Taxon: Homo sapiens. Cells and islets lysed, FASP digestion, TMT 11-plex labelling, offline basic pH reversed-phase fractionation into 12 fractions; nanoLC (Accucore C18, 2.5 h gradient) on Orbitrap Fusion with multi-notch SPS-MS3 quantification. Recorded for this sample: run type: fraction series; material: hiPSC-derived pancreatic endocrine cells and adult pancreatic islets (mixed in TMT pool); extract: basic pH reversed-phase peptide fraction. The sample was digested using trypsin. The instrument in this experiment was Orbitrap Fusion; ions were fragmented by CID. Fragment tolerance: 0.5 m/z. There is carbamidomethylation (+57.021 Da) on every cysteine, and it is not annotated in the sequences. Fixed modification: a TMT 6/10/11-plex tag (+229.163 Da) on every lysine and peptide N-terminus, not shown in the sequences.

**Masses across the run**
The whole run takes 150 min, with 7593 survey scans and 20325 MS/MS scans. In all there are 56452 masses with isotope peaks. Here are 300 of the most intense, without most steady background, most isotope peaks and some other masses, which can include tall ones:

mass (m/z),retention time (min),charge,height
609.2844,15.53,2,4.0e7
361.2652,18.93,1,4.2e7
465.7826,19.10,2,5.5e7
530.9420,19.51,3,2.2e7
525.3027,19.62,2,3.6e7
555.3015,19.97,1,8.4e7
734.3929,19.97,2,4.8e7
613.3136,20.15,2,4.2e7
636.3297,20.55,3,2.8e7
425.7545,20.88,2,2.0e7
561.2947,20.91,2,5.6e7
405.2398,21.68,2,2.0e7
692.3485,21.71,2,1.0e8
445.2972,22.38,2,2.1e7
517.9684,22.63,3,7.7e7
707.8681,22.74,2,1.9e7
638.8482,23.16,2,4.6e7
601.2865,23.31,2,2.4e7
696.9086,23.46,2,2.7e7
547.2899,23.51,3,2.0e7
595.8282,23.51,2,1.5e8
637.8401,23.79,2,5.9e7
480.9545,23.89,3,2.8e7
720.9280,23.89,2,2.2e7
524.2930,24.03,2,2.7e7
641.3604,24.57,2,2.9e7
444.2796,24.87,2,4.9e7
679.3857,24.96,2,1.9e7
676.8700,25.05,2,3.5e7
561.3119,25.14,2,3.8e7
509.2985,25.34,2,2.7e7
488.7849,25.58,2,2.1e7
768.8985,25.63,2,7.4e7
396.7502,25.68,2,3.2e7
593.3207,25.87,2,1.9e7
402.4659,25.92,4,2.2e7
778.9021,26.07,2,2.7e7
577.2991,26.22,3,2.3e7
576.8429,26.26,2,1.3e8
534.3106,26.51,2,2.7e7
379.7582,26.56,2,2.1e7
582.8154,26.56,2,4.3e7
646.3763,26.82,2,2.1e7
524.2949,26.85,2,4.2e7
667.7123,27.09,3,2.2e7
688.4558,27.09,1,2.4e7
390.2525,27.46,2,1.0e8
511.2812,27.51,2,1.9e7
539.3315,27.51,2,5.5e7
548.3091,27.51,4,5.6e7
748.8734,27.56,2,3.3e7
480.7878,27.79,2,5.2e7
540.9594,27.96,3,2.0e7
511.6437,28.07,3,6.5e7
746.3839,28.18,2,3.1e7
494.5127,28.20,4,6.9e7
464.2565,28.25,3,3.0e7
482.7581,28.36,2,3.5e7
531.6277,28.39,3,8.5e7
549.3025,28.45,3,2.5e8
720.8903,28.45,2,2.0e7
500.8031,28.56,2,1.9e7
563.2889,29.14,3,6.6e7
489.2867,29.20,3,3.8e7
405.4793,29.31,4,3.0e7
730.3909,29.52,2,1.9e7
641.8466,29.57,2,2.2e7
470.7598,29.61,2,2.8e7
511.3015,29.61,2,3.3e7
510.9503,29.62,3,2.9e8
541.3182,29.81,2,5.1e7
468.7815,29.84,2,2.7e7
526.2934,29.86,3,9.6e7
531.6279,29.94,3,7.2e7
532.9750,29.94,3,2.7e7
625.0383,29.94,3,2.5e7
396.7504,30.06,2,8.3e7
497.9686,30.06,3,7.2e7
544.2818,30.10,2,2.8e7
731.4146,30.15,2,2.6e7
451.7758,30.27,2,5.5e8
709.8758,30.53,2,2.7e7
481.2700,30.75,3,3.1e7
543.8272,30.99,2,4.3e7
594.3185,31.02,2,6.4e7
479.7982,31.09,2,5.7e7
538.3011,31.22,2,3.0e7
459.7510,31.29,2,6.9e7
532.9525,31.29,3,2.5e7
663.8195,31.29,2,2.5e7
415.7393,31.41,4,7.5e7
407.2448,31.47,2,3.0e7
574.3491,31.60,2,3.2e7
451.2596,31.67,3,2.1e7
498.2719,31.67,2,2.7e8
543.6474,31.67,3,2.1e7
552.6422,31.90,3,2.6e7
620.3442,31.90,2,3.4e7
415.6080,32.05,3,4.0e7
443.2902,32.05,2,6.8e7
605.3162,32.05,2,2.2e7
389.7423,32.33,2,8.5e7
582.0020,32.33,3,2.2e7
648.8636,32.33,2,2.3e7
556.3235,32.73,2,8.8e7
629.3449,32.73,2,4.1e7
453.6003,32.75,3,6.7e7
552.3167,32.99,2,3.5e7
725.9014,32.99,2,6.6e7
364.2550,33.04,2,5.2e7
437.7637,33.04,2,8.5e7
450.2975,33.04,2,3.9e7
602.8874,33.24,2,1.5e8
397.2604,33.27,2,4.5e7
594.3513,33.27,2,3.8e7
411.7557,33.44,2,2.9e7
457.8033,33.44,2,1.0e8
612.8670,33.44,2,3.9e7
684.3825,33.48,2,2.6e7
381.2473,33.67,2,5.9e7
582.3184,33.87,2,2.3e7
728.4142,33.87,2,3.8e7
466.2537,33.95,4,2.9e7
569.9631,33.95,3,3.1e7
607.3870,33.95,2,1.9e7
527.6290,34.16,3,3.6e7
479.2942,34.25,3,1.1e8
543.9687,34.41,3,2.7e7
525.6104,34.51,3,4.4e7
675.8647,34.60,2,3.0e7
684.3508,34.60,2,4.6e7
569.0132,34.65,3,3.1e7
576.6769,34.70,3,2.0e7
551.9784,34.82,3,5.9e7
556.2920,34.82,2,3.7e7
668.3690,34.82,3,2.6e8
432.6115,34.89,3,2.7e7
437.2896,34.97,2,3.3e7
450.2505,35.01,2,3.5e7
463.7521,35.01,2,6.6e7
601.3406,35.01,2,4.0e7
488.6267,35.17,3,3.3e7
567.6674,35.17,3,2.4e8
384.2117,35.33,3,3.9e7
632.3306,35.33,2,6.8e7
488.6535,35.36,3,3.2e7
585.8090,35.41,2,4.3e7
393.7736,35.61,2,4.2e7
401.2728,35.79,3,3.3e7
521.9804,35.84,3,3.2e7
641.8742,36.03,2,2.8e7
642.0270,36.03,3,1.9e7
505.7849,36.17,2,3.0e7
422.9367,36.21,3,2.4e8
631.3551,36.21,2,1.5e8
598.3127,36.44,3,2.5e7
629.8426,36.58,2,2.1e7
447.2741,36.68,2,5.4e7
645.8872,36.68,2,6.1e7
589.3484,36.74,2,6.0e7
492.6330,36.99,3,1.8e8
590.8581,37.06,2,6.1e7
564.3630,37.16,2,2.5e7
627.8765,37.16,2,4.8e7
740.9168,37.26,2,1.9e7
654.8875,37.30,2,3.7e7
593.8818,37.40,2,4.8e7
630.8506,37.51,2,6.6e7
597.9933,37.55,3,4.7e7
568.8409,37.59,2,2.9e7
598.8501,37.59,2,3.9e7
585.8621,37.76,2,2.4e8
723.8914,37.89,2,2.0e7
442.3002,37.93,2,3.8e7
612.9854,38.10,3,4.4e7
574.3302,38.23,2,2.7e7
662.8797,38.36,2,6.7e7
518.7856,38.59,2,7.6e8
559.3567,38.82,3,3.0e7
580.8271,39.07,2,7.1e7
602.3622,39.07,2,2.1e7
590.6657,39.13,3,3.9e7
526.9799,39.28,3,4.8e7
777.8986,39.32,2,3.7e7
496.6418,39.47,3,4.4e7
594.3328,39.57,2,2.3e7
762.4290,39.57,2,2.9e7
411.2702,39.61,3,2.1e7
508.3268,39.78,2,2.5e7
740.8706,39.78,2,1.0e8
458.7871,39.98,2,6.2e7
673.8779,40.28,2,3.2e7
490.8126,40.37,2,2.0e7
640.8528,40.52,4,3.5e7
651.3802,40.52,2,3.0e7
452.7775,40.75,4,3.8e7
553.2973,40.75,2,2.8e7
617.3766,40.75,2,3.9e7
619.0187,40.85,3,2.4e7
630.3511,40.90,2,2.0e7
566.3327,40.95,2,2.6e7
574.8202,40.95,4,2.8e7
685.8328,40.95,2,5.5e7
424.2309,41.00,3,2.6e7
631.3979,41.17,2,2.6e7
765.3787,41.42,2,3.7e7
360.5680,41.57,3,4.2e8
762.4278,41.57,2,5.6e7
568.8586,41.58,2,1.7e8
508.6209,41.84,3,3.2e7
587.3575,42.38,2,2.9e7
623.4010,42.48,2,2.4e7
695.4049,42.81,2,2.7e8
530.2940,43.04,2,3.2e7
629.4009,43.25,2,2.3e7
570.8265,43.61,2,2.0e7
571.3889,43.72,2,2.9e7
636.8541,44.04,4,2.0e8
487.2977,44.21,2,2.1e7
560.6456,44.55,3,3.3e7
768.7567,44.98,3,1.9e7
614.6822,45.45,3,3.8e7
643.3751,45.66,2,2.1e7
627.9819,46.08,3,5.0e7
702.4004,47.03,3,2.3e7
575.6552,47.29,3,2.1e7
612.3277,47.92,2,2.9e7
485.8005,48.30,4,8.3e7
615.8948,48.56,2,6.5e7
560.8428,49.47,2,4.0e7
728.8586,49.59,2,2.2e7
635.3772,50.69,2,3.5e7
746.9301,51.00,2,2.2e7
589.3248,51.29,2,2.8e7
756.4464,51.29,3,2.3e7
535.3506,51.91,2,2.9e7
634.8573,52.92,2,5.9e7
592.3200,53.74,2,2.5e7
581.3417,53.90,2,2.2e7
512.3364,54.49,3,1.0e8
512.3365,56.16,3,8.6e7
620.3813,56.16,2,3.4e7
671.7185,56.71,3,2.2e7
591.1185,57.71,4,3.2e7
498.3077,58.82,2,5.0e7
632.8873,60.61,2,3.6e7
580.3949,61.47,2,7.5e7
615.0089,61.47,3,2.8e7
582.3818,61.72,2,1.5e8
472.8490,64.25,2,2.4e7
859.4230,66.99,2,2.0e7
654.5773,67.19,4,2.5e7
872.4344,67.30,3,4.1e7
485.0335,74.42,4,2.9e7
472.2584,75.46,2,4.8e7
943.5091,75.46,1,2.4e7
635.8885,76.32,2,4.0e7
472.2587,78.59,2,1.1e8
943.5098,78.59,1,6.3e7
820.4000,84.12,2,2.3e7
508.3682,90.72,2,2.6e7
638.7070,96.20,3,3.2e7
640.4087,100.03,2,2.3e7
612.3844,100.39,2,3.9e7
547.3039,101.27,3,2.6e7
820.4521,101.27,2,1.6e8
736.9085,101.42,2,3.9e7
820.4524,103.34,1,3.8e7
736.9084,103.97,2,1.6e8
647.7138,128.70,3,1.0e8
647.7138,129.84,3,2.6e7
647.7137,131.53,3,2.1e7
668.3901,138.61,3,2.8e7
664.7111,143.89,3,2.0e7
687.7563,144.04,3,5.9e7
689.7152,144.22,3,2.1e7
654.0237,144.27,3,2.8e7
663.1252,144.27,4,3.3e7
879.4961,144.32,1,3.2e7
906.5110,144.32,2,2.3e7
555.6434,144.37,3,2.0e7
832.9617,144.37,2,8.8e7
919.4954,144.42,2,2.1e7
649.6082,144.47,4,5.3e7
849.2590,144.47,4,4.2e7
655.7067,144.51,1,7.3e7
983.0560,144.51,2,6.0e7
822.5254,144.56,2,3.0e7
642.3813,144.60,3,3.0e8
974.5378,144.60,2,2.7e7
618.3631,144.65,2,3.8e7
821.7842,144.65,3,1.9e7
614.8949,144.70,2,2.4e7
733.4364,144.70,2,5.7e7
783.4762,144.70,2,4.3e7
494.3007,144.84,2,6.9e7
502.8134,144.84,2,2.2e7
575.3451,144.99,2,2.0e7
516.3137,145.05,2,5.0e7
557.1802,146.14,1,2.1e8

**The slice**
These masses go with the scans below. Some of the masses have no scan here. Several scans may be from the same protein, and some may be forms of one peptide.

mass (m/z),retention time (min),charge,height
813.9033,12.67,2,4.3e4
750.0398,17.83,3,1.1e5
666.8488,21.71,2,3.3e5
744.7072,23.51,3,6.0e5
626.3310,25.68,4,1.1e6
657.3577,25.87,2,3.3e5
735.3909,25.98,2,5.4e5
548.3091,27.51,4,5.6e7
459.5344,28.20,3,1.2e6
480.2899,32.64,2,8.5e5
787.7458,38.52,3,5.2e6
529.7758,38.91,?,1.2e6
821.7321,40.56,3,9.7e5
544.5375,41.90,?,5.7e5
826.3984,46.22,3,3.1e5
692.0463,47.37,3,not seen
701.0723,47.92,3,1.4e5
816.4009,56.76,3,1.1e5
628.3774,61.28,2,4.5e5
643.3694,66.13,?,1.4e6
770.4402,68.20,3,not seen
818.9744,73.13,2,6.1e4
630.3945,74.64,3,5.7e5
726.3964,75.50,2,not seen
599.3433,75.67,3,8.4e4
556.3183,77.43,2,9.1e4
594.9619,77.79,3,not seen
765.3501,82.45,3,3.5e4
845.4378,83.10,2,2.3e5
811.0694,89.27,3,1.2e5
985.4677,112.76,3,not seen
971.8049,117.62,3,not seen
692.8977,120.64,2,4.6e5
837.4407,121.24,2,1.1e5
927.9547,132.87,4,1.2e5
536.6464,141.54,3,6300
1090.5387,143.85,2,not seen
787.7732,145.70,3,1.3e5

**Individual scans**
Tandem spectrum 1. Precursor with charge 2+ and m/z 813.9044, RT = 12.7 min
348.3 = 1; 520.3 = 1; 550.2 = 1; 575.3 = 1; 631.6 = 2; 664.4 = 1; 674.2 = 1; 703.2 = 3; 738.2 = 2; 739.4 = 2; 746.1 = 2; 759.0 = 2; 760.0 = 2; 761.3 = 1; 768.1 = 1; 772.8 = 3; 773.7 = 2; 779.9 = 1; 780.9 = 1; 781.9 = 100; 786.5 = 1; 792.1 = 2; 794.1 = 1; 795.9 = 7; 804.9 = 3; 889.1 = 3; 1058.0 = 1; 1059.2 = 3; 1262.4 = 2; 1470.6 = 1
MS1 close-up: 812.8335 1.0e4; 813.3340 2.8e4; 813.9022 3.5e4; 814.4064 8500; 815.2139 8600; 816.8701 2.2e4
Peptide candidates:
* NCAQGEGSM[+15.9949]AK | 0.75
* QEGSEEGMYVLR | 0.05
* something else | 0.20
Another sequence also explains some of the peaks.
Ions assigned, taking the likeliest candidate:
- b4, 703.2
- b5, 760.0
- b6, 889.1
- parent-H2O++, 804.9

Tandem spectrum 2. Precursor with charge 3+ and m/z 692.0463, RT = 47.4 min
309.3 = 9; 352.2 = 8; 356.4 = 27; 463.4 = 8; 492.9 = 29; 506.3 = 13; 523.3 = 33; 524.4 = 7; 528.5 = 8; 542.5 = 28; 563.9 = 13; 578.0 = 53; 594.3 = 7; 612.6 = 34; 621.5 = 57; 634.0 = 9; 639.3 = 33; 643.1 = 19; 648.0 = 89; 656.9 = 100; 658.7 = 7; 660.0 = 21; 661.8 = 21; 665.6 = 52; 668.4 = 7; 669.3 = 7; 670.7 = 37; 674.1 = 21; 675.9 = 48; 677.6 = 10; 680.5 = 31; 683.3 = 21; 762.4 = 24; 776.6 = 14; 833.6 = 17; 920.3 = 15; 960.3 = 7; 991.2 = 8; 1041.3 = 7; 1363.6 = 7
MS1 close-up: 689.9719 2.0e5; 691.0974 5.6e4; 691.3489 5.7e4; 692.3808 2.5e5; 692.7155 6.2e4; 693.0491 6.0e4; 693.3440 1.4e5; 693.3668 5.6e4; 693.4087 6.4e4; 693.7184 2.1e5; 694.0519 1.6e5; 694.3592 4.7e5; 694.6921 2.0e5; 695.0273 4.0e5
Peptide candidates:
* LRPDGSEVASAAPAPGPPR | 0.90
Ions assigned:
- y5, 523.3
- y6, 594.3
- y8, 762.4
- y9, 833.6
- y10, 920.3
- y15, 1363.6
- b4++, 356.4
- b7++, 492.9
- b8++, 542.5
- b9++, 578.0
- b10++, 621.5
- b11++, 656.9
- b14++, 776.6
- y3-NH3, 352.2
- y5-NH3, 506.3
- b11-H2O++, 648.0
- b12-H2O++ or a4, 683.3
- y5 isotope, 524.4

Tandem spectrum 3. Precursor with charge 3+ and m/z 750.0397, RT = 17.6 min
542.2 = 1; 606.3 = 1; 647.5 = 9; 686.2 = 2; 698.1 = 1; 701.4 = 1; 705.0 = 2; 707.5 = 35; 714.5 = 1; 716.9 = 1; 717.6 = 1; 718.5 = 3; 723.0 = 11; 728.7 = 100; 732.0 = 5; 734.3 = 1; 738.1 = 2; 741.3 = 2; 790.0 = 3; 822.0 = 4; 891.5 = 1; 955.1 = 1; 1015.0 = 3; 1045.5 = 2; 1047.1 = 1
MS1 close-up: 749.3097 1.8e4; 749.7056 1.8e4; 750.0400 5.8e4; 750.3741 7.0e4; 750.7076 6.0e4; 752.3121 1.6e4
Peptide candidates:
* M[+15.9949]NDSM[+15.9949]DTSNKEEK | 0.90
Ions assigned:
- y7++, 647.5
- y8++, 705.0
- y10++, 822.0

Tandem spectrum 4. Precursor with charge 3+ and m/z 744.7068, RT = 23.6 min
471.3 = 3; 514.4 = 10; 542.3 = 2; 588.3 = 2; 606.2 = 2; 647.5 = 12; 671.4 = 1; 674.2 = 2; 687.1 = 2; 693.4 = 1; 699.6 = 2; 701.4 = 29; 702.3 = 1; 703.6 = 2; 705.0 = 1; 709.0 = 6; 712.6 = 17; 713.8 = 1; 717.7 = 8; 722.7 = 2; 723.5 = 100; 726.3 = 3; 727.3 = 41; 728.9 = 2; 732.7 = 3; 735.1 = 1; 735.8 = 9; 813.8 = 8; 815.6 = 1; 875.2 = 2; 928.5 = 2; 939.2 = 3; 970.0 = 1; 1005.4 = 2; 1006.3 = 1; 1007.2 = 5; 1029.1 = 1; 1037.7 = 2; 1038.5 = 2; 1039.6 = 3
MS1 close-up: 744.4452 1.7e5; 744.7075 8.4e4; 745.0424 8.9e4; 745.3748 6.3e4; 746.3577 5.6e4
Peptide candidates:
* M[+15.9949]NDSMDTSNKEEK | 0.90
Ions assigned:
- y7++, 647.5
- y9+++, 514.4
- y10++, 813.8

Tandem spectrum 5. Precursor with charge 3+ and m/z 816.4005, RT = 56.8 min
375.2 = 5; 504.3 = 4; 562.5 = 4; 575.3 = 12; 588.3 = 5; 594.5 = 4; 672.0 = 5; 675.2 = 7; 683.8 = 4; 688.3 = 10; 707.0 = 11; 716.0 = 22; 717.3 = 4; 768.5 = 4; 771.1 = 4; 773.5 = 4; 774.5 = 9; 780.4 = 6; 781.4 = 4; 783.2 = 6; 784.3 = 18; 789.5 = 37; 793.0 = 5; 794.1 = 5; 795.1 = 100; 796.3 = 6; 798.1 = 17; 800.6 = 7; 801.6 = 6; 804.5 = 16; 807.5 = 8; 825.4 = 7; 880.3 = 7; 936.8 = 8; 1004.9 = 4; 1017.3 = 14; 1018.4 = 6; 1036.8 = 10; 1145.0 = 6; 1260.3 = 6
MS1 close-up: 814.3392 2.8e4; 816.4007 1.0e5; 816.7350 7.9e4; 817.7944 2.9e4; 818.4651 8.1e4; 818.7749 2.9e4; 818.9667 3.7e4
Peptide candidates:
* QMVQVSDQDM[+15.9949]NTHLAEISR | 0.99
Ions assigned:
- y3, 375.2
- y4, 504.3
- y5, 575.3
- y6, 688.3
- y7, 825.4
- y10++, 594.5
- y12++, 716.0
- y13++, 773.5
- b3, 588.3
- b7, 1017.3
- b9, 1260.3
- b13++, 880.3
- b14++, 936.8
- b5-NH3, 798.1
- y12-H2O++ or y12-NH3++, 707.0
- b7 isotope, 1018.4

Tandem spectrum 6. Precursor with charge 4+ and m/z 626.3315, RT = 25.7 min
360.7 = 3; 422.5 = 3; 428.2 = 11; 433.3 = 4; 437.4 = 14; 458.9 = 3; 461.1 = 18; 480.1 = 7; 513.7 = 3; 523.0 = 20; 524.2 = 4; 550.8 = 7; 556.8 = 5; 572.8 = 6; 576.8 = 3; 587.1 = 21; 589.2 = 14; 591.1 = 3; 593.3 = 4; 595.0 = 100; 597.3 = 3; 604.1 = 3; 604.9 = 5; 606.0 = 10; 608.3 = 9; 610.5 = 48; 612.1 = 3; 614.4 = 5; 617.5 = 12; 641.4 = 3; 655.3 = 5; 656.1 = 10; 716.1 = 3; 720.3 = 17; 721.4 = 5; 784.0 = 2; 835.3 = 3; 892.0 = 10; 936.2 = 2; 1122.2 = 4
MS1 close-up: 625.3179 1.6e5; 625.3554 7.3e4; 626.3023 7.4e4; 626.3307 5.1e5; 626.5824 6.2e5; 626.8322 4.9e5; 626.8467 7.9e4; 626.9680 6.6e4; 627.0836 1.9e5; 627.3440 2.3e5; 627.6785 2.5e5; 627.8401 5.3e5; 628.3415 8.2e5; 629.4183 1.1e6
Peptide candidates:
* EKTVQQHAGETDPVTTM[+15.9949]R | 0.99
Ions assigned:
- y6, 720.3
- y6++, 360.7
- y7, 835.3
- y11++, 597.3
- b4++, 458.9
- b6++, 587.1
- b10++, 784.0
- b12++, 892.0
- b12+++, 595.0
- b5++ or b10+++, 523.0
- y6 isotope, 721.4

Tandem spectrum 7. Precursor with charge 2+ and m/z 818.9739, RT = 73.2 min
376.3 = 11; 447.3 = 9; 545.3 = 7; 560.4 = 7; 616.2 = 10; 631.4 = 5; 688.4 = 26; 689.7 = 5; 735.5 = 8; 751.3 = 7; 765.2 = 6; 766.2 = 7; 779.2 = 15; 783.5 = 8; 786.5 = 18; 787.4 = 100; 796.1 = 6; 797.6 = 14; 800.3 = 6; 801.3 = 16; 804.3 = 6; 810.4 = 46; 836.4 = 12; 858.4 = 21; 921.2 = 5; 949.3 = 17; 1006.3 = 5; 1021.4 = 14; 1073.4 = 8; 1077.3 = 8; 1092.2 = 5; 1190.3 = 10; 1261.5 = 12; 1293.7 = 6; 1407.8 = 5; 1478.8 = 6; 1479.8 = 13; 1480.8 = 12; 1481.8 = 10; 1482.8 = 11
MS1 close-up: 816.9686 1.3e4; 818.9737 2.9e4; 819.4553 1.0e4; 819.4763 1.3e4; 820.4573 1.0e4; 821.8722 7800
Peptide candidates:
* NSNAYGIGALAK | 0.99
Ions assigned:
- y1, 376.3
- y2, 447.3
- y3, 560.4
- y4, 631.4
- y5, 688.4
- y6, 801.3
- y7, 858.4
- y8, 1021.4
- y11, 1293.7
- b3, 545.3
- b4, 616.2
- b5, 779.2
- b6, 836.4
- b7, 949.3
- b8, 1006.3
- b9, 1077.3
- b10, 1190.3
- b11, 1261.5
- a5, 751.3
- a7, 921.2

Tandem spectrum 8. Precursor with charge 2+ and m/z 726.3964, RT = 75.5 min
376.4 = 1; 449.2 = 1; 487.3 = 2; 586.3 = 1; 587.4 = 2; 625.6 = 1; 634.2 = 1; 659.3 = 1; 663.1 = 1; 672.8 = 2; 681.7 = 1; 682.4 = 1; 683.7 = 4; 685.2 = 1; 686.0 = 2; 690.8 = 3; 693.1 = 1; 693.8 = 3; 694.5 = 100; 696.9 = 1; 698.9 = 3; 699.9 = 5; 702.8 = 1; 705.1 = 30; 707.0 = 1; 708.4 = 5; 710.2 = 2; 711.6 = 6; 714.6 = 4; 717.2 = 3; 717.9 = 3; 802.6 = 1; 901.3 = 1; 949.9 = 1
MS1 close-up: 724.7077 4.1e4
Peptide candidates:
* QEVALFAAAM[+15.9949]R | 0.90
Ions assigned: no ion series assigned

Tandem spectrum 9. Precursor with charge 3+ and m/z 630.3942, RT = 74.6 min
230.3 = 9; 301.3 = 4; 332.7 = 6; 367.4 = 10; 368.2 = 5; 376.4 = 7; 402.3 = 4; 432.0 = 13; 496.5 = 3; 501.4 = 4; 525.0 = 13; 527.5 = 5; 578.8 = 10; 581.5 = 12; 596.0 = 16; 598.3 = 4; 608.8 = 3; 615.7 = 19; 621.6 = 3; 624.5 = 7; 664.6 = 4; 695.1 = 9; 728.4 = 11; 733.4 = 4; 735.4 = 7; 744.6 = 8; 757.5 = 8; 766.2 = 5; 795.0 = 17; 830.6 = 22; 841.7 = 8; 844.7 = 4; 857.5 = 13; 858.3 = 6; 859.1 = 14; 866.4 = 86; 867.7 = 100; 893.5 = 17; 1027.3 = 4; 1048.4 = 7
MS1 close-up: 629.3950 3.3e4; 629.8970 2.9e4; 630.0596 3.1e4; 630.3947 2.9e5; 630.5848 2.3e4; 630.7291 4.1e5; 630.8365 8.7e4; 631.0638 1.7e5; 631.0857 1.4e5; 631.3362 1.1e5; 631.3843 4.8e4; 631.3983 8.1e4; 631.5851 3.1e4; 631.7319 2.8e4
Peptide candidates:
* ATVNLLGEEKK | 0.99
Ions assigned:
- y1, 376.4
- y2++, 367.4
- y3++, 432.0
- y4++, 496.5
- y5++, 525.0
- y6++, 581.5
- y8++, 695.1
- y9++, 744.6
- y10++, 795.0
- b1, 301.3
- b2, 402.3
- b3, 501.4
- b5, 728.4
- b6, 841.7
- b9++, 578.8
- b10++, 757.5
- y3-H2O, 844.7
- parent-H2O+++, 624.5

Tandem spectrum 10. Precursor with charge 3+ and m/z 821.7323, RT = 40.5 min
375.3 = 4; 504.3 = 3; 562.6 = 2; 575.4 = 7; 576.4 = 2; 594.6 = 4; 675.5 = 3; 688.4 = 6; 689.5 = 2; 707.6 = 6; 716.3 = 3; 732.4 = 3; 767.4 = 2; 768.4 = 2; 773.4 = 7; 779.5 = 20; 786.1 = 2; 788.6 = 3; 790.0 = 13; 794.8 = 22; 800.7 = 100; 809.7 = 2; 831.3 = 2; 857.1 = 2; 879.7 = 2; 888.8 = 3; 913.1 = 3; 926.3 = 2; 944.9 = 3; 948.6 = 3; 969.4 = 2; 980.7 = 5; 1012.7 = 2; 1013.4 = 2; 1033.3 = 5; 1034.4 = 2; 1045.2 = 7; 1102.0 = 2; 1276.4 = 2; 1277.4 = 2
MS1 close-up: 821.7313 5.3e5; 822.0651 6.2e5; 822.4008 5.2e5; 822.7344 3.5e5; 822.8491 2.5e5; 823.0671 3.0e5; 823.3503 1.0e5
Compared with scan 5, the neutral mass is about 16.00 Da heavier. Shared peaks include that scan's y3, y4, y5, y6, y10++ and y13++. Moved by the same mass, divided by the ion's charge: that scan's b14++ to 944.9.
Peptide candidates:
* QM[+15.9949]VQVSDQDM[+15.9949]NTHLAEISR | 0.99
Ions assigned:
- y3, 375.3
- y4, 504.3
- y5, 575.4
- y6, 688.4
- y10++, 594.6
- y13++, 773.4
- b4, 732.4
- b5, 831.3
- b14++, 944.9
- y6 isotope, 689.5

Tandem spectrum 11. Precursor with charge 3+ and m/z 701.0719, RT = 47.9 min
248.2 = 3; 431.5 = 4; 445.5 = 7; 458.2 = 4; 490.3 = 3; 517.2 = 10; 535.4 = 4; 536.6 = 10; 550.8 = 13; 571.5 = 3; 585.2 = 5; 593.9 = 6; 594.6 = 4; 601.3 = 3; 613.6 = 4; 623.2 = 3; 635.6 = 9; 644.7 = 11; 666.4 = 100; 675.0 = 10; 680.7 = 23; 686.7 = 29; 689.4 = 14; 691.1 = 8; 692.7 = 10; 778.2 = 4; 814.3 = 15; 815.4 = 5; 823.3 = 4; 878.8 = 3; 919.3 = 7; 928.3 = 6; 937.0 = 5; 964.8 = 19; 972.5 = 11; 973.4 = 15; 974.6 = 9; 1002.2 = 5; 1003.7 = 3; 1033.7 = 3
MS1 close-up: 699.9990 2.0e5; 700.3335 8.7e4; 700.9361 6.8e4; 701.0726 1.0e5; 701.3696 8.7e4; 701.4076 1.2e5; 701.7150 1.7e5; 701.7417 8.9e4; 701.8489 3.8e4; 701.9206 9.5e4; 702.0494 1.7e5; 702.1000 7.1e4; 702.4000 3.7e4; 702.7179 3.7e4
Peptide candidates:
* SKQSPISTPTSPGSLR | 0.90
Ions assigned:
- y8, 814.3
- y9++, 458.2
- b4++, 445.5
- b6++, 550.8
- b7++, 593.9
- b8++, 644.7
- b9++, 692.7
- b8-H2O++, 635.6
- y8 isotope, 815.4

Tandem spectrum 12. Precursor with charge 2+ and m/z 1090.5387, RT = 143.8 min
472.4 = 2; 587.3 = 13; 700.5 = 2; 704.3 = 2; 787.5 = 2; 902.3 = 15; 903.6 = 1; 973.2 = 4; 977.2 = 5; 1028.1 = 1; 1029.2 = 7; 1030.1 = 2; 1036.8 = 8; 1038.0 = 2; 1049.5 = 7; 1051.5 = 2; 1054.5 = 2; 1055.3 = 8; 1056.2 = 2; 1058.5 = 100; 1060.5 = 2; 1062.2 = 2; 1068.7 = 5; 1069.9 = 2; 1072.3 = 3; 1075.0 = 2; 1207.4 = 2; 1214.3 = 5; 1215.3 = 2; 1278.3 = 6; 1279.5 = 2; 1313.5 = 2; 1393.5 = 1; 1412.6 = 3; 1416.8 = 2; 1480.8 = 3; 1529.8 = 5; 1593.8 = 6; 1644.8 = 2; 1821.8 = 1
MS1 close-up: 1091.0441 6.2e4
Peptide candidates:
* ELDLSDANPEVTMTM[+15.9949]LR | 0.85
* ELDLSDANPEVTM[+15.9949]TMLR | 0.15
The doubt is over which residue is modified.
Ions assigned, taking the likeliest candidate:
- y13, 1480.8
- y14, 1593.8
- b3, 587.3
- b4, 700.5
- b5, 787.5
- b6, 902.3
- b7, 973.2
- b10, 1313.5
- b11, 1412.6
- b13, 1644.8

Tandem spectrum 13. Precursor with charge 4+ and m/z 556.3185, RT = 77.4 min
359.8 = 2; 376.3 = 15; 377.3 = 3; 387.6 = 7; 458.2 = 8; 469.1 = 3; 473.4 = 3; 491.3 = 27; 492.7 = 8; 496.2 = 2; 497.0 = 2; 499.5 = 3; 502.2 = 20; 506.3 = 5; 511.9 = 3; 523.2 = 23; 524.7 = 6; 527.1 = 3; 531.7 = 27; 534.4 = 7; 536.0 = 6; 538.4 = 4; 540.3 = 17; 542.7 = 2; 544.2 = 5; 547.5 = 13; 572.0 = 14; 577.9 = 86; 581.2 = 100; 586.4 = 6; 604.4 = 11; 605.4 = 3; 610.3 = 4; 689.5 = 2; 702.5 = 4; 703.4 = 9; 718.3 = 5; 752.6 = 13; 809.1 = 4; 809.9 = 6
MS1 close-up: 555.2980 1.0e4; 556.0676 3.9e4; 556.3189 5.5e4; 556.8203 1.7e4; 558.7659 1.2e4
Peptide candidates:
* GLSSDNKPM[+15.9949]VNLDK selected as M+1 | 0.85
* GLSSDNKP[+15.9949]MVNLDK selected as M+1 | 0.15
The doubt is over which residue is modified.
Ions assigned, taking the likeliest candidate:
- y1, 376.3
- y2, 491.3
- y3, 604.4
- y4, 718.3
- y7++, 531.7
- b5, 689.5
- b7++, 581.2
- b10++, 752.6
- y3-H2O, 586.4
- b7-H2O++, 572.0
- y1 isotope, 377.3
- y3 isotope, 605.4

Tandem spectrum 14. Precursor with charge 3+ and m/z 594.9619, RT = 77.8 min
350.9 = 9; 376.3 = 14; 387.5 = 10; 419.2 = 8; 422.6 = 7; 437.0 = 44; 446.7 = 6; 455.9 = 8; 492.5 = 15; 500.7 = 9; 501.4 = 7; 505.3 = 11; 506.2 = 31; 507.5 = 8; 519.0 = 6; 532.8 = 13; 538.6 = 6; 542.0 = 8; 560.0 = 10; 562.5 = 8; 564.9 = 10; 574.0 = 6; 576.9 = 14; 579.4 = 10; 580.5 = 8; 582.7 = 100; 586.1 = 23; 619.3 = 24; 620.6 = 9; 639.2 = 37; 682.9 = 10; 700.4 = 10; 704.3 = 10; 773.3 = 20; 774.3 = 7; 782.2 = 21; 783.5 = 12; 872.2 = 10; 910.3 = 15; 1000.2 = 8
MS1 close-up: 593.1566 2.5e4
Peptide candidates:
* WNENVQYLSEDR selected as M+1 | 0.99
Ions assigned:
- y3, 419.2
- y4, 506.2
- y5, 619.3
- y6, 782.2
- y7, 910.3
- y7++, 455.9
- y8++, 505.3
- y9++, 562.5
- b4, 773.3
- b6++, 500.7
- b7++, 582.7
- b8++, 639.2
- y7-H2O++, 446.7
- b4 isotope, 774.3

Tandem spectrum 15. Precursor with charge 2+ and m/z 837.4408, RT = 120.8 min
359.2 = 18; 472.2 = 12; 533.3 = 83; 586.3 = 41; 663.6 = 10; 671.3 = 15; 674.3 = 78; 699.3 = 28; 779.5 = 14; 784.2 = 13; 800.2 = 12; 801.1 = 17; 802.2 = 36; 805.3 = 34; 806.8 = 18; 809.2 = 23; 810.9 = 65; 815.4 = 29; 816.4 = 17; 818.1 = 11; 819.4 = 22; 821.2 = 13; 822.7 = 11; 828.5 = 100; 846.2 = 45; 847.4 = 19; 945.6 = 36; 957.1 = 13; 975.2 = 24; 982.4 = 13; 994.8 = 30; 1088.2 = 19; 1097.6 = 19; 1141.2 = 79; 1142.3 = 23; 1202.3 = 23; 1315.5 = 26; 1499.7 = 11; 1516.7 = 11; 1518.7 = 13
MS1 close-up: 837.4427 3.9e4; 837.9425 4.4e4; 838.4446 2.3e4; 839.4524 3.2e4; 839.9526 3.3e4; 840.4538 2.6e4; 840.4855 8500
Peptide candidates:
* ELNIEPTDLMNR | 0.99
Ions assigned:
- y4, 533.3
- y7, 846.2
- y8, 975.2
- y9, 1088.2
- y10, 1202.3
- y11, 1315.5
- b1, 359.2
- b2, 472.2
- b3, 586.3
- b4, 699.3
- b8, 1141.2
- b11, 1499.7
- a4, 671.3
- a5, 800.2
- parent-H2O++, 828.5
- b8 isotope, 1142.3

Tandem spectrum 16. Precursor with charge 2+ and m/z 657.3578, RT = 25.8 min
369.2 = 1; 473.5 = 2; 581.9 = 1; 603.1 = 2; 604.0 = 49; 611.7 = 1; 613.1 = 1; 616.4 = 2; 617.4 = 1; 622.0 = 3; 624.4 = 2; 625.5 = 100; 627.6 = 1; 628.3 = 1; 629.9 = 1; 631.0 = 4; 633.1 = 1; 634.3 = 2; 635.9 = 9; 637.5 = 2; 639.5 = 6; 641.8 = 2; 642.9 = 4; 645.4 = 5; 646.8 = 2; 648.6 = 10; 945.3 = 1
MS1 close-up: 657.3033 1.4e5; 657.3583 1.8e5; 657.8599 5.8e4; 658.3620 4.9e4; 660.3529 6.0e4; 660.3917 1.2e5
Peptide candidates:
* EQM[+15.9949]PLTPPR | 0.90
Ions assigned:
- b3, 634.3
- b3-H2O, 616.4
- parent-H2O++, 648.6

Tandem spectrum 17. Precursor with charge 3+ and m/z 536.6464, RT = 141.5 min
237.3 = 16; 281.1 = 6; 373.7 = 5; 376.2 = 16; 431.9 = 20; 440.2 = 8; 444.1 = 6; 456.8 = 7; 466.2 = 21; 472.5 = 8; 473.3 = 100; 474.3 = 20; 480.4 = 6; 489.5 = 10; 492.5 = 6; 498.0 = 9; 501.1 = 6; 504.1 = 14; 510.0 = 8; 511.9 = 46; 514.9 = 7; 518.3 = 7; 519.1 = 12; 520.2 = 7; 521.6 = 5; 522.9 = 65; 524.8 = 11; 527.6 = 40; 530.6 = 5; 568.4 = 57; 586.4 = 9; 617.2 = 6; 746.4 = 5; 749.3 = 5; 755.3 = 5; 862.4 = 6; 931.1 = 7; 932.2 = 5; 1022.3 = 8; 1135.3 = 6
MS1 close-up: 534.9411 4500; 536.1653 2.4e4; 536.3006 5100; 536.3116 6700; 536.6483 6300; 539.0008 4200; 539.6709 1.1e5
Peptide candidates:
* DAYIGLCLPK | 0.99
Ions assigned:
- y1, 376.2
- y2, 473.3
- y2++, 237.3
- y3, 586.4
- y4, 746.4
- y4++, 373.7
- b5, 749.3
- b6, 862.4
- b6++, 431.9
- b7, 1022.3
- b7++, 511.9
- b8++ or y3-H2O, 568.4
- parent-H2O+++, 530.6
- y2 isotope, 474.3

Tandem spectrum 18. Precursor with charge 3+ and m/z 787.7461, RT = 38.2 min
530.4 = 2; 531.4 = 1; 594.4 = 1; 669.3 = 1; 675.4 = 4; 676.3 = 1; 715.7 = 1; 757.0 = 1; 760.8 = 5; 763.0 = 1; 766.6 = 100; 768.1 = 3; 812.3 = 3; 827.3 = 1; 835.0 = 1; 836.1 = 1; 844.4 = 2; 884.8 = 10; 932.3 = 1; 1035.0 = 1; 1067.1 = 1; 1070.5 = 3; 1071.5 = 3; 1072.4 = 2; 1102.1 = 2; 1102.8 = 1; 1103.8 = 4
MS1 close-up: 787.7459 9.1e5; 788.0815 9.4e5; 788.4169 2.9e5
Peptide candidates:
* SATADQEFSKEDM[+15.9949]AK | 0.90
Ions assigned:
- y10++, 844.4
- b5, 675.4
- b12++, 884.8
- b5 isotope, 676.3

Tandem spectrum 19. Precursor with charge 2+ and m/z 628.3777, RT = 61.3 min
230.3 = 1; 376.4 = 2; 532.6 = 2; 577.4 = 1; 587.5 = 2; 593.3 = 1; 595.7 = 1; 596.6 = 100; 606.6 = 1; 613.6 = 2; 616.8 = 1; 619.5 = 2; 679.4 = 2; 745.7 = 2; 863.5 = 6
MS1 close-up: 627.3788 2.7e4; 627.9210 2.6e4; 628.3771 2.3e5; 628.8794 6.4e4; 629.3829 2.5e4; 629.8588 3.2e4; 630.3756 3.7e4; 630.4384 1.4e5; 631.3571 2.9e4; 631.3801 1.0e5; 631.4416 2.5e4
Peptide candidates:
* SM[+15.9949]IFGVK | 0.90
Ions assigned:
- y1, 376.4
- y4, 679.4
- b6-NH3, 863.5

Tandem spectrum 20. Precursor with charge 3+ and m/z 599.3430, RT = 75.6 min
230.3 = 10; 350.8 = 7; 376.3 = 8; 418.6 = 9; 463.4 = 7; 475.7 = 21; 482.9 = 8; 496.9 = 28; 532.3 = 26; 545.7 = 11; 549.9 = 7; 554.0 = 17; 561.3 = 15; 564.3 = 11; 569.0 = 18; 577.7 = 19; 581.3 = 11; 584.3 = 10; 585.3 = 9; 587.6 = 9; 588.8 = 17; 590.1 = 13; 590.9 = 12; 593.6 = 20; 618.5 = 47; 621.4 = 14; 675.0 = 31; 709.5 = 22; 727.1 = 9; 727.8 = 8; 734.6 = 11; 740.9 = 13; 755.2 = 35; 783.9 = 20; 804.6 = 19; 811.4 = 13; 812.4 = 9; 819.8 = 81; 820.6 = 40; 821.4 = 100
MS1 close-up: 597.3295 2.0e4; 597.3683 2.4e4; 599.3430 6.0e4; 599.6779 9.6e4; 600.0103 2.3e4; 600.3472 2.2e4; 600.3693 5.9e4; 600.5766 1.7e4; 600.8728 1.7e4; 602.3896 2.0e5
Peptide candidates:
* LKYENELCLR | 0.99
Ions assigned:
- y4, 561.3
- y9++, 727.8
- b2++, 350.8
- b4++, 496.9
- b5++, 554.0
- b6++, 618.5
- b7++, 675.0
- b8++, 755.2
- b9++, 811.4
- parent-H2O+++, 593.6

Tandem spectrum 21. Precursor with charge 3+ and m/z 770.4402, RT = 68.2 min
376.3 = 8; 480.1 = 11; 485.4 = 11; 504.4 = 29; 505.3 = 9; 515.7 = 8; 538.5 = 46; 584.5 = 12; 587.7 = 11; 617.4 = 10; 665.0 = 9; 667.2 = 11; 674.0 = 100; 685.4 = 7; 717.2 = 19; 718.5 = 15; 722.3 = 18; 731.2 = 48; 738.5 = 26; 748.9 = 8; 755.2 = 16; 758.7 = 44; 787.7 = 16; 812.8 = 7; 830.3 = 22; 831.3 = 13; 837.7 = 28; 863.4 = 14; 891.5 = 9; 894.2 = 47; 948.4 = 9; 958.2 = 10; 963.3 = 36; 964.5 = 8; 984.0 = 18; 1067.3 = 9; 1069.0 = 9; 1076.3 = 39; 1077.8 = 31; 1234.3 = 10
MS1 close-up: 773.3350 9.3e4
Peptide candidates:
* LAAVTYN[+0.9840]GVDNNKNK | 0.90
Ions assigned:
- y1, 376.3
- y5++, 538.5
- y8++, 674.0
- y10++, 812.8
- y11++, 863.4
- y13++, 948.4
- y14++, 984.0
- b3, 485.4
- b4, 584.5
- b5, 685.4
- b7, 963.3
- y8-H2O++, 665.0

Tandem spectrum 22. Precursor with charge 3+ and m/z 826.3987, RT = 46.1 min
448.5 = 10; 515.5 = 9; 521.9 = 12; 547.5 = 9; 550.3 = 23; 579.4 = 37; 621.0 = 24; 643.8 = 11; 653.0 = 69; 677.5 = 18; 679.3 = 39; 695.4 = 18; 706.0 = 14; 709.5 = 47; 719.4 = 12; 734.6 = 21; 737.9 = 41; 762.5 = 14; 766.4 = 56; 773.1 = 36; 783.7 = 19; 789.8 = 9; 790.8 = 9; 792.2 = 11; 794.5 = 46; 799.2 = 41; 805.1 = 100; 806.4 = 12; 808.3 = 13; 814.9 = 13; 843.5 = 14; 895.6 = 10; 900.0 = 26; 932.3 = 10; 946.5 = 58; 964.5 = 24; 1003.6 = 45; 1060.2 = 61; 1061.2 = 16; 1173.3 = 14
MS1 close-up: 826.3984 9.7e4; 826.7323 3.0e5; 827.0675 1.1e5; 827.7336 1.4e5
Peptide candidates:
* TAIHTAAM[+15.9949]DM[+15.9949]LGGPGIESQCR | 0.99
Ions assigned:
- y4, 550.3
- y5, 679.3
- y8, 946.5
- y9, 1003.6
- b3, 515.5
- b7, 895.6
- b7++, 448.5
- b9++, 579.4
- b10++, 653.0
- b11++, 709.5
- b12++, 737.9
- b13++, 766.4
- b14++, 814.9
- b15++, 843.5
- b16++, 900.0
- b17++, 964.5
- b10-H2O++, 643.8
- b8++ or y10-H2O++, 521.9
- y14++ or y6, 792.2

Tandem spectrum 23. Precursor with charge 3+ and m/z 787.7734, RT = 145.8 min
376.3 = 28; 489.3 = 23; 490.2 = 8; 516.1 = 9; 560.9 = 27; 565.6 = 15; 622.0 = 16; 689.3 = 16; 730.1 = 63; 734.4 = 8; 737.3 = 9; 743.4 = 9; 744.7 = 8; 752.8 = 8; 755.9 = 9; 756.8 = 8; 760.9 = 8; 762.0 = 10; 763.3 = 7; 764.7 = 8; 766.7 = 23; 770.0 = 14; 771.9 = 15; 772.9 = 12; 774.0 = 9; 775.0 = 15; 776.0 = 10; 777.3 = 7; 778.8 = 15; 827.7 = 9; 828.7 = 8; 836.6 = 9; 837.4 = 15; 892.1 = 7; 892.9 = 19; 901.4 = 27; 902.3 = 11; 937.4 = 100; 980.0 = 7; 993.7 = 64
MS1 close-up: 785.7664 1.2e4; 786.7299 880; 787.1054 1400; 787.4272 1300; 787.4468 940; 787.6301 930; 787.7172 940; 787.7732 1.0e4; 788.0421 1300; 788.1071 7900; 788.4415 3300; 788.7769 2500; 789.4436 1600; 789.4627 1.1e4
Peptide candidates:
* TAHSFEQVLTDITEAIK | 0.99
Ions assigned:
- y1, 376.3
- y2, 489.3
- y4, 689.3
- b8++, 565.6
- b9++, 622.0
- b13++, 837.4
- b14++, 901.4
- b15++, 937.4
- b16++, 993.7
- b12-H2O++, 777.3
- b11++ or y11++, 730.1
- y2 isotope, 490.2

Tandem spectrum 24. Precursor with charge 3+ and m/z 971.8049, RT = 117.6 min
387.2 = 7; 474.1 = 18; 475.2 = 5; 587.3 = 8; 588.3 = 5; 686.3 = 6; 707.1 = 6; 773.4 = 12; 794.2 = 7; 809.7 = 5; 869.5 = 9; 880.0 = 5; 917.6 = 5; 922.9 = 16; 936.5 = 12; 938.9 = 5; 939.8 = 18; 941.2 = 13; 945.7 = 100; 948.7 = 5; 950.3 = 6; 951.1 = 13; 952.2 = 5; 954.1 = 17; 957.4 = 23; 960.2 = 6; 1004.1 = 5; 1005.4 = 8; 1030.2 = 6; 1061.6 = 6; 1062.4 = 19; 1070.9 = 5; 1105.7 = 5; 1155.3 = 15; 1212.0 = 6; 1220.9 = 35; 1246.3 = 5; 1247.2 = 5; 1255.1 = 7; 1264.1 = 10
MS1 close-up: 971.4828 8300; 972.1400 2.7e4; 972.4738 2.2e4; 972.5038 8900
Peptide candidates:
* M[+15.9949]TTQSPLNQSSMNAM[+15.9949]GSLSVLSPDR | 0.45
* M[+15.9949]TTQSPLNQSSM[+15.9949]NAMGSLSVLSPDR | 0.35
* MTTQSPLNQSSM[+15.9949]NAM[+15.9949]GSLSVLSPDR | 0.05
The doubt is over which residue is modified.
Ions assigned, taking the likeliest candidate:
- y3, 387.2
- y4, 474.1
- y5, 587.3
- y6, 686.3
- y7, 773.4
- b5, 794.2
- b18++, 1070.9
- b21++, 1220.9
- b22++, 1264.1
- b17-H2O++, 1005.4
- b22-H2O++, 1255.1
- b18-H2O++ or b18-NH3++, 1062.4
- y4 isotope, 475.2

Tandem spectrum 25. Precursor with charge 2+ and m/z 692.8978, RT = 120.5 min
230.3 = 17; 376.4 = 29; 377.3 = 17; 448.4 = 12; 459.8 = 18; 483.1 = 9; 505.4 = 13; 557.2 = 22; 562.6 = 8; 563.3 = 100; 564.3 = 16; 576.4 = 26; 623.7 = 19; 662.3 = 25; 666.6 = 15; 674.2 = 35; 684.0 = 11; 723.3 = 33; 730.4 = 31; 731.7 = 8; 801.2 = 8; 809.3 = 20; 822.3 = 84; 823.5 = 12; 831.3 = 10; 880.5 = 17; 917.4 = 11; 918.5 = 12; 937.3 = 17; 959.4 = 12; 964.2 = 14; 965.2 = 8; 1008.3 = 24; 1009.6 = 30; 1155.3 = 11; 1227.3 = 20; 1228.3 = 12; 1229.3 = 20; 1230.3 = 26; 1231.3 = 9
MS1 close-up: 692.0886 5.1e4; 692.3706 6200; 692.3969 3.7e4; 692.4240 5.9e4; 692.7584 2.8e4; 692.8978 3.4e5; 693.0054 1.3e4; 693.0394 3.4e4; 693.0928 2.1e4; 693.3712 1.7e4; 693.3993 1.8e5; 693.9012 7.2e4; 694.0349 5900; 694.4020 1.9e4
Peptide candidates:
* FADVFAEK | 0.99
Ions assigned:
- y1, 376.4
- y2, 505.4
- y3, 576.4
- y4, 723.3
- y5, 822.3
- y6, 937.3
- b2, 448.4
- b3, 563.3
- b4, 662.3
- b5, 809.3
- b6, 880.5
- b7, 1009.6
- parent-H2O++, 684.0
- b3 isotope, 564.3
- y5 isotope, 823.5

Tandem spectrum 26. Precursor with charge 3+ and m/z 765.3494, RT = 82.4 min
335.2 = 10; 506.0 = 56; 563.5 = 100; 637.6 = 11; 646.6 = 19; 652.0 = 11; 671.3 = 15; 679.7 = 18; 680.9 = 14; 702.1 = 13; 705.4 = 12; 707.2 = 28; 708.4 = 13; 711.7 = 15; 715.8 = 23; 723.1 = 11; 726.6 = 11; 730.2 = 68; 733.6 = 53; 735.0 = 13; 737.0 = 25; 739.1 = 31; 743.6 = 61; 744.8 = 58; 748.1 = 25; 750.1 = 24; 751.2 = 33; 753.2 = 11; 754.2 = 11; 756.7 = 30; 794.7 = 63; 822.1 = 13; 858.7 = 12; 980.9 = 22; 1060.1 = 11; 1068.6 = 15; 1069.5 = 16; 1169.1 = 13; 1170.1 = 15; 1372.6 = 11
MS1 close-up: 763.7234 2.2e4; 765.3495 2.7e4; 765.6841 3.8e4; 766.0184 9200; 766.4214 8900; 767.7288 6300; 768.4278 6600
Peptide candidates:
* FRYAQDDFSLDENECR | 0.90
Ions assigned:
- y2, 335.2
- y5, 707.2
- y6, 822.1
- b6++, 506.0
- b7++, 563.5
- b10++, 737.0
- b11++, 794.7
- b12++, 858.7
- b14++, 980.9
- b9-H2O++, 671.3

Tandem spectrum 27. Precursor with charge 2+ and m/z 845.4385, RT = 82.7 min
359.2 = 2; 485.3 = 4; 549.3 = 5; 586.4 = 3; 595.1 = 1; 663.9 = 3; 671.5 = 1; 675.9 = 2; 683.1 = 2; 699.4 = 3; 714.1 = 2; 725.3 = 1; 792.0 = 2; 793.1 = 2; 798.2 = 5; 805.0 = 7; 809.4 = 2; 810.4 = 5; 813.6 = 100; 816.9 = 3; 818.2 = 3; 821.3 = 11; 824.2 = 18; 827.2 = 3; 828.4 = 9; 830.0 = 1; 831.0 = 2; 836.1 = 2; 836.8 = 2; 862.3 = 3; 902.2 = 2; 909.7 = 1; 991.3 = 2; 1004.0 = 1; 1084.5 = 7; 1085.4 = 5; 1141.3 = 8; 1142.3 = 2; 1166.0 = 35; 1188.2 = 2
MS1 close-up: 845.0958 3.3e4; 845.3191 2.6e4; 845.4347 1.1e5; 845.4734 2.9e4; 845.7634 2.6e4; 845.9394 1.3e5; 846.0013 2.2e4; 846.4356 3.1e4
Against scan 15, the neutral mass is about 16.00 Da heavier. The peaks in common include that scan's b3, b4 and b8. Shifted by that mass: that scan's y4 to 549.3, y7 to 862.3.
Peptide candidates:
* ELNIEPTDLM[+15.9949]NR | 0.90
Ions assigned:
- y4, 549.3
- y7, 862.3
- b3, 586.4
- b4, 699.4
- b5, 828.4
- b8, 1141.3
- b5-H2O, 810.4
- b8 isotope, 1142.3

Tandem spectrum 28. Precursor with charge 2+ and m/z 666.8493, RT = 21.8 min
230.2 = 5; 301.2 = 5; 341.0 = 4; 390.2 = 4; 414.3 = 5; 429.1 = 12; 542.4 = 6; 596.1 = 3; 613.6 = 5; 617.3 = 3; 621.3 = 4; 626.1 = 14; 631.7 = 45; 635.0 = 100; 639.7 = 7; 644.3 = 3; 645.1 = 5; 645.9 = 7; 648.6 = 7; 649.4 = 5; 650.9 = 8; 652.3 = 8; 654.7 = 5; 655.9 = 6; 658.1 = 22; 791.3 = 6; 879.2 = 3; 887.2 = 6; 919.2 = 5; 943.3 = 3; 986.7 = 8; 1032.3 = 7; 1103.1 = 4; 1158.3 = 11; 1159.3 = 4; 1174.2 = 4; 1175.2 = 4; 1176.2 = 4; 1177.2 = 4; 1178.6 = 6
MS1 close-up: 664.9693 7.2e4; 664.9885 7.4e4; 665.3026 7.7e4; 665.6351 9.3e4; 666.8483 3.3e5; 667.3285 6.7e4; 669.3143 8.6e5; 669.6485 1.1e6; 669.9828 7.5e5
Peptide candidates:
* ALQGCGAVGDR | 0.99
Ions assigned:
- y8, 791.3
- y10, 1032.3
- b1, 301.2
- b2, 414.3
- b3, 542.4
- b7, 887.2
- b10, 1158.3
- y4-NH3, 429.1
- parent-H2O++, 658.1
- b10 isotope, 1159.3

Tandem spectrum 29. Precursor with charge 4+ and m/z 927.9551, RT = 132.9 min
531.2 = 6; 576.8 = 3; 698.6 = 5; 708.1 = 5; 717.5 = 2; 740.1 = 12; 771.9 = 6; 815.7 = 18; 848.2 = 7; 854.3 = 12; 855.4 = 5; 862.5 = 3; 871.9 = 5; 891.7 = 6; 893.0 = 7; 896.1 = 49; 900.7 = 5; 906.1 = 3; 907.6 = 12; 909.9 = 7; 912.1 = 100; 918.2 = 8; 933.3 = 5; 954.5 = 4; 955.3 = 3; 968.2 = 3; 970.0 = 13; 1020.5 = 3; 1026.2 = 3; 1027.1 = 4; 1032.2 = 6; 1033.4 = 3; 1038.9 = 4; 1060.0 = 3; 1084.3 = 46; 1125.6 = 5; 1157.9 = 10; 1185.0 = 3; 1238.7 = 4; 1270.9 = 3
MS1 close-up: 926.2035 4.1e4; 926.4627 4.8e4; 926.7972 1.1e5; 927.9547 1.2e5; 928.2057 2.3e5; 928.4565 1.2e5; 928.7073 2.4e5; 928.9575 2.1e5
Peptide candidates:
* DADSTEFRPNAPVPLVIDM[+15.9949]PEHNPGNLGGTM[+15.9949]R | 0.90
Ions assigned:
- y9, 918.2
- y10, 1032.2
- y14++, 771.9
- b3, 531.2
- b6, 848.2
- b16++, 970.0
- b18++, 1084.3
- b19++, 1157.9

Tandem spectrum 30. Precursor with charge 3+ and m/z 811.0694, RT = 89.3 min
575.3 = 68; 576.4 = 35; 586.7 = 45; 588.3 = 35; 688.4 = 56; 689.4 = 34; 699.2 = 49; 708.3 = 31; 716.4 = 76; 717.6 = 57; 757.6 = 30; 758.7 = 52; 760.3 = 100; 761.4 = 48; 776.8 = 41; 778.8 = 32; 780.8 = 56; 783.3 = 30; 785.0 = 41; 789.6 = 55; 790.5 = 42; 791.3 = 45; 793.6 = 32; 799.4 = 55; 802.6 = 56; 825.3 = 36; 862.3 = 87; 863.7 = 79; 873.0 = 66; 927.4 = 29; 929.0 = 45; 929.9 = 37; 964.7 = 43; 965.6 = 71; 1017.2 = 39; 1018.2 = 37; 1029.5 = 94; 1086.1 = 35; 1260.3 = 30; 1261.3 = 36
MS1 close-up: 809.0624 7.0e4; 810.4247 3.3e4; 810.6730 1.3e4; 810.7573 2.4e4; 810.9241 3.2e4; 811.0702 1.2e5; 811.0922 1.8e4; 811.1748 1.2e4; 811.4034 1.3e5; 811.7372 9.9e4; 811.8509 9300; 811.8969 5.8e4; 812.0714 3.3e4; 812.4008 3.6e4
Compared with scan 5, the neutral mass is about 15.99 Da lighter. The peaks in common include that scan's b3, y5, y6 and y7. Moved by the same mass, divided by the ion's charge: that scan's b14++ to 929.0, y10++ to 586.7, y12++ to 708.3.
Peptide candidates:
* QMVQVSDQDMNTHLAEISR | 0.90
Ions assigned:
- y5, 575.3
- y6, 688.4
- y7, 825.3
- y10++, 586.7
- y12++, 708.3
- b3, 588.3
- b4, 716.4
- b14++, 929.0
- b15++, 964.7

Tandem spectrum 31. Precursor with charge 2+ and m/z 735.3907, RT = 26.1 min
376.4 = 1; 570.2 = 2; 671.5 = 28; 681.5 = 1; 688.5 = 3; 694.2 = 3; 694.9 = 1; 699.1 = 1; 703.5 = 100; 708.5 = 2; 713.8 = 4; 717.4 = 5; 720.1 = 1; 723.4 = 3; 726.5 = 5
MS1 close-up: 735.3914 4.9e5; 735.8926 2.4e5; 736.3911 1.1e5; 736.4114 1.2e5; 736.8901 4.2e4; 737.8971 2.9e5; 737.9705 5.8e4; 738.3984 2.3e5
Peptide candidates:
* QEM[+15.9949]ELAM[+15.9949]K | 0.60
* something else | 0.40
Ions assigned:
- parent-H2O++, 726.5

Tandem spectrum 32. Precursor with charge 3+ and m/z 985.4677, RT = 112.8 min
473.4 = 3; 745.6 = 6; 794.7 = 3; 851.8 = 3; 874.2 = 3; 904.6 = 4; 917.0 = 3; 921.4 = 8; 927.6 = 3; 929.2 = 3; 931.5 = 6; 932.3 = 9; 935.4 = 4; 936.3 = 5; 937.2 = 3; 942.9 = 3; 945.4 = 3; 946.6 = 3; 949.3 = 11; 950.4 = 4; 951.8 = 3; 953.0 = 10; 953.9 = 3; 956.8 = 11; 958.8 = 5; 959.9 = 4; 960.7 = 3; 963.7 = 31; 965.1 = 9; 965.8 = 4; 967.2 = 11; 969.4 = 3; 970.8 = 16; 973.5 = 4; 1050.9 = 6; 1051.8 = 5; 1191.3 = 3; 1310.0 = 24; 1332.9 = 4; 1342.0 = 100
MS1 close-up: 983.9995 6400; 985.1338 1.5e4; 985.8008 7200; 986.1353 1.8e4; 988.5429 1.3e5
Peptide candidates:
* TAERELLM[+15.9949]NADVICCTCVGAGDPR selected as M+1 | 0.80
* something else | 0.20
Ions assigned:
- y9, 932.3
- y17++, 956.8
- b11++, 745.6
- b14++, 931.5
- b22++, 1342.0

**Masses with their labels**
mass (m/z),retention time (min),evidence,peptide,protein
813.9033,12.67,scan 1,NCAQGEGSM[+15.9949]AK (uncertain),"UBE2O, if the peptide is right"
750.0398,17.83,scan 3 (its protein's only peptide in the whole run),M[+15.9949]NDSM[+15.9949]DTSNKEEK,RB1 (rests on one peptide)
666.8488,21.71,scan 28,ALQGCGAVGDR,TAOK2
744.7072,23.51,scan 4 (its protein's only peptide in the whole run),M[+15.9949]NDSMDTSNKEEK,RB1 (rests on one peptide)
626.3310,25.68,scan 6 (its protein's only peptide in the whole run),EKTVQQHAGETDPVTTM[+15.9949]R,HAGH (rests on one peptide)
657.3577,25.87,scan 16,EQM[+15.9949]PLTPPR,PDE5A
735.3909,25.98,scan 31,QEM[+15.9949]ELAM[+15.9949]K (uncertain),"RUFY3, if the peptide is right"
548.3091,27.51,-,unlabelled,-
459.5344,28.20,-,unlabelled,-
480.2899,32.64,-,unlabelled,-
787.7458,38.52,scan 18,SATADQEFSKEDM[+15.9949]AK,PANK4
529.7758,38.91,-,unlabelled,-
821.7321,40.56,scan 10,QM[+15.9949]VQVSDQDM[+15.9949]NTHLAEISR,PLXNB2
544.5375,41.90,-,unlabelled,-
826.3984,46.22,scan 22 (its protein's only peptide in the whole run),TAIHTAAM[+15.9949]DM[+15.9949]LGGPGIESQCR,HSDL2 (rests on one peptide)
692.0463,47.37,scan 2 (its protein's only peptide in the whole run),LRPDGSEVASAAPAPGPPR,MIB2 (rests on one peptide)
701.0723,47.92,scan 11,SKQSPISTPTSPGSLR,DCX
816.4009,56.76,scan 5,QMVQVSDQDM[+15.9949]NTHLAEISR,PLXNB2
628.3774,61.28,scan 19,SM[+15.9949]IFGVK,KSR1
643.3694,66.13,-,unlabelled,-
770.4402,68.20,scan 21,LAAVTYN[+0.9840]GVDNNKNK,SEPTIN7
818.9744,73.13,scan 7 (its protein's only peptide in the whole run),NSNAYGIGALAK,FAM131B (rests on one peptide)
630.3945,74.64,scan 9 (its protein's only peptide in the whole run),ATVNLLGEEKK,REEP5 (rests on one peptide)
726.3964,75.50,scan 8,QEVALFAAAM[+15.9949]R,AACS
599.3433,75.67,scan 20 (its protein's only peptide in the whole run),LKYENELCLR,"KRT24 (or a close relative), a contaminant (rests on one peptide)"
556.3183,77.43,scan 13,GLSSDNKPM[+15.9949]VNLDK selected as M+1 (site uncertain),SARNP
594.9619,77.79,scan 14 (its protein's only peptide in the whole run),WNENVQYLSEDR selected as M+1,ORC4 (rests on one peptide)
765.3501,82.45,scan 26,FRYAQDDFSLDENECR,DCX
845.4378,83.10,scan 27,ELNIEPTDLM[+15.9949]NR,PDE5A
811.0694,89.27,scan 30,QMVQVSDQDMNTHLAEISR,PLXNB2
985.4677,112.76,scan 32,TAERELLM[+15.9949]NADVICCTCVGAGDPR selected as M+1 (uncertain),"UPF1, if the peptide is right"
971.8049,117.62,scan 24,M[+15.9949]TTQSPLNQSSMNAM[+15.9949]GSLSVLSPDR (site uncertain),GCN1
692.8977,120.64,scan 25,FADVFAEK,AMACR
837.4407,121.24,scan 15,ELNIEPTDLMNR,PDE5A
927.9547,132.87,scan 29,DADSTEFRPNAPVPLVIDM[+15.9949]PEHNPGNLGGTM[+15.9949]R,CTPS2
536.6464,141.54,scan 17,DAYIGLCLPK,PAXBP1
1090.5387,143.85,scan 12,ELDLSDANPEVTMTM[+15.9949]LR (site uncertain),ANKFY1
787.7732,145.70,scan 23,TAHSFEQVLTDITEAIK,DCX (or a close relative)

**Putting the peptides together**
- Scans 11, 23 and 26: 3 peptides of Neuronal migration protein doublecortin (DCX, O43602). These scans cover residues 203-219, 257-272 and 329-344 of its 365 residues. 1 of the peptides could also come from a close relative.
- Scans 15, 16 and 27: 2 peptides of cGMP-specific 3',5'-cyclic phosphodiesterase (PDE5A, O76074). These scans cover residues 132-140 and 796-807 of its 875 residues.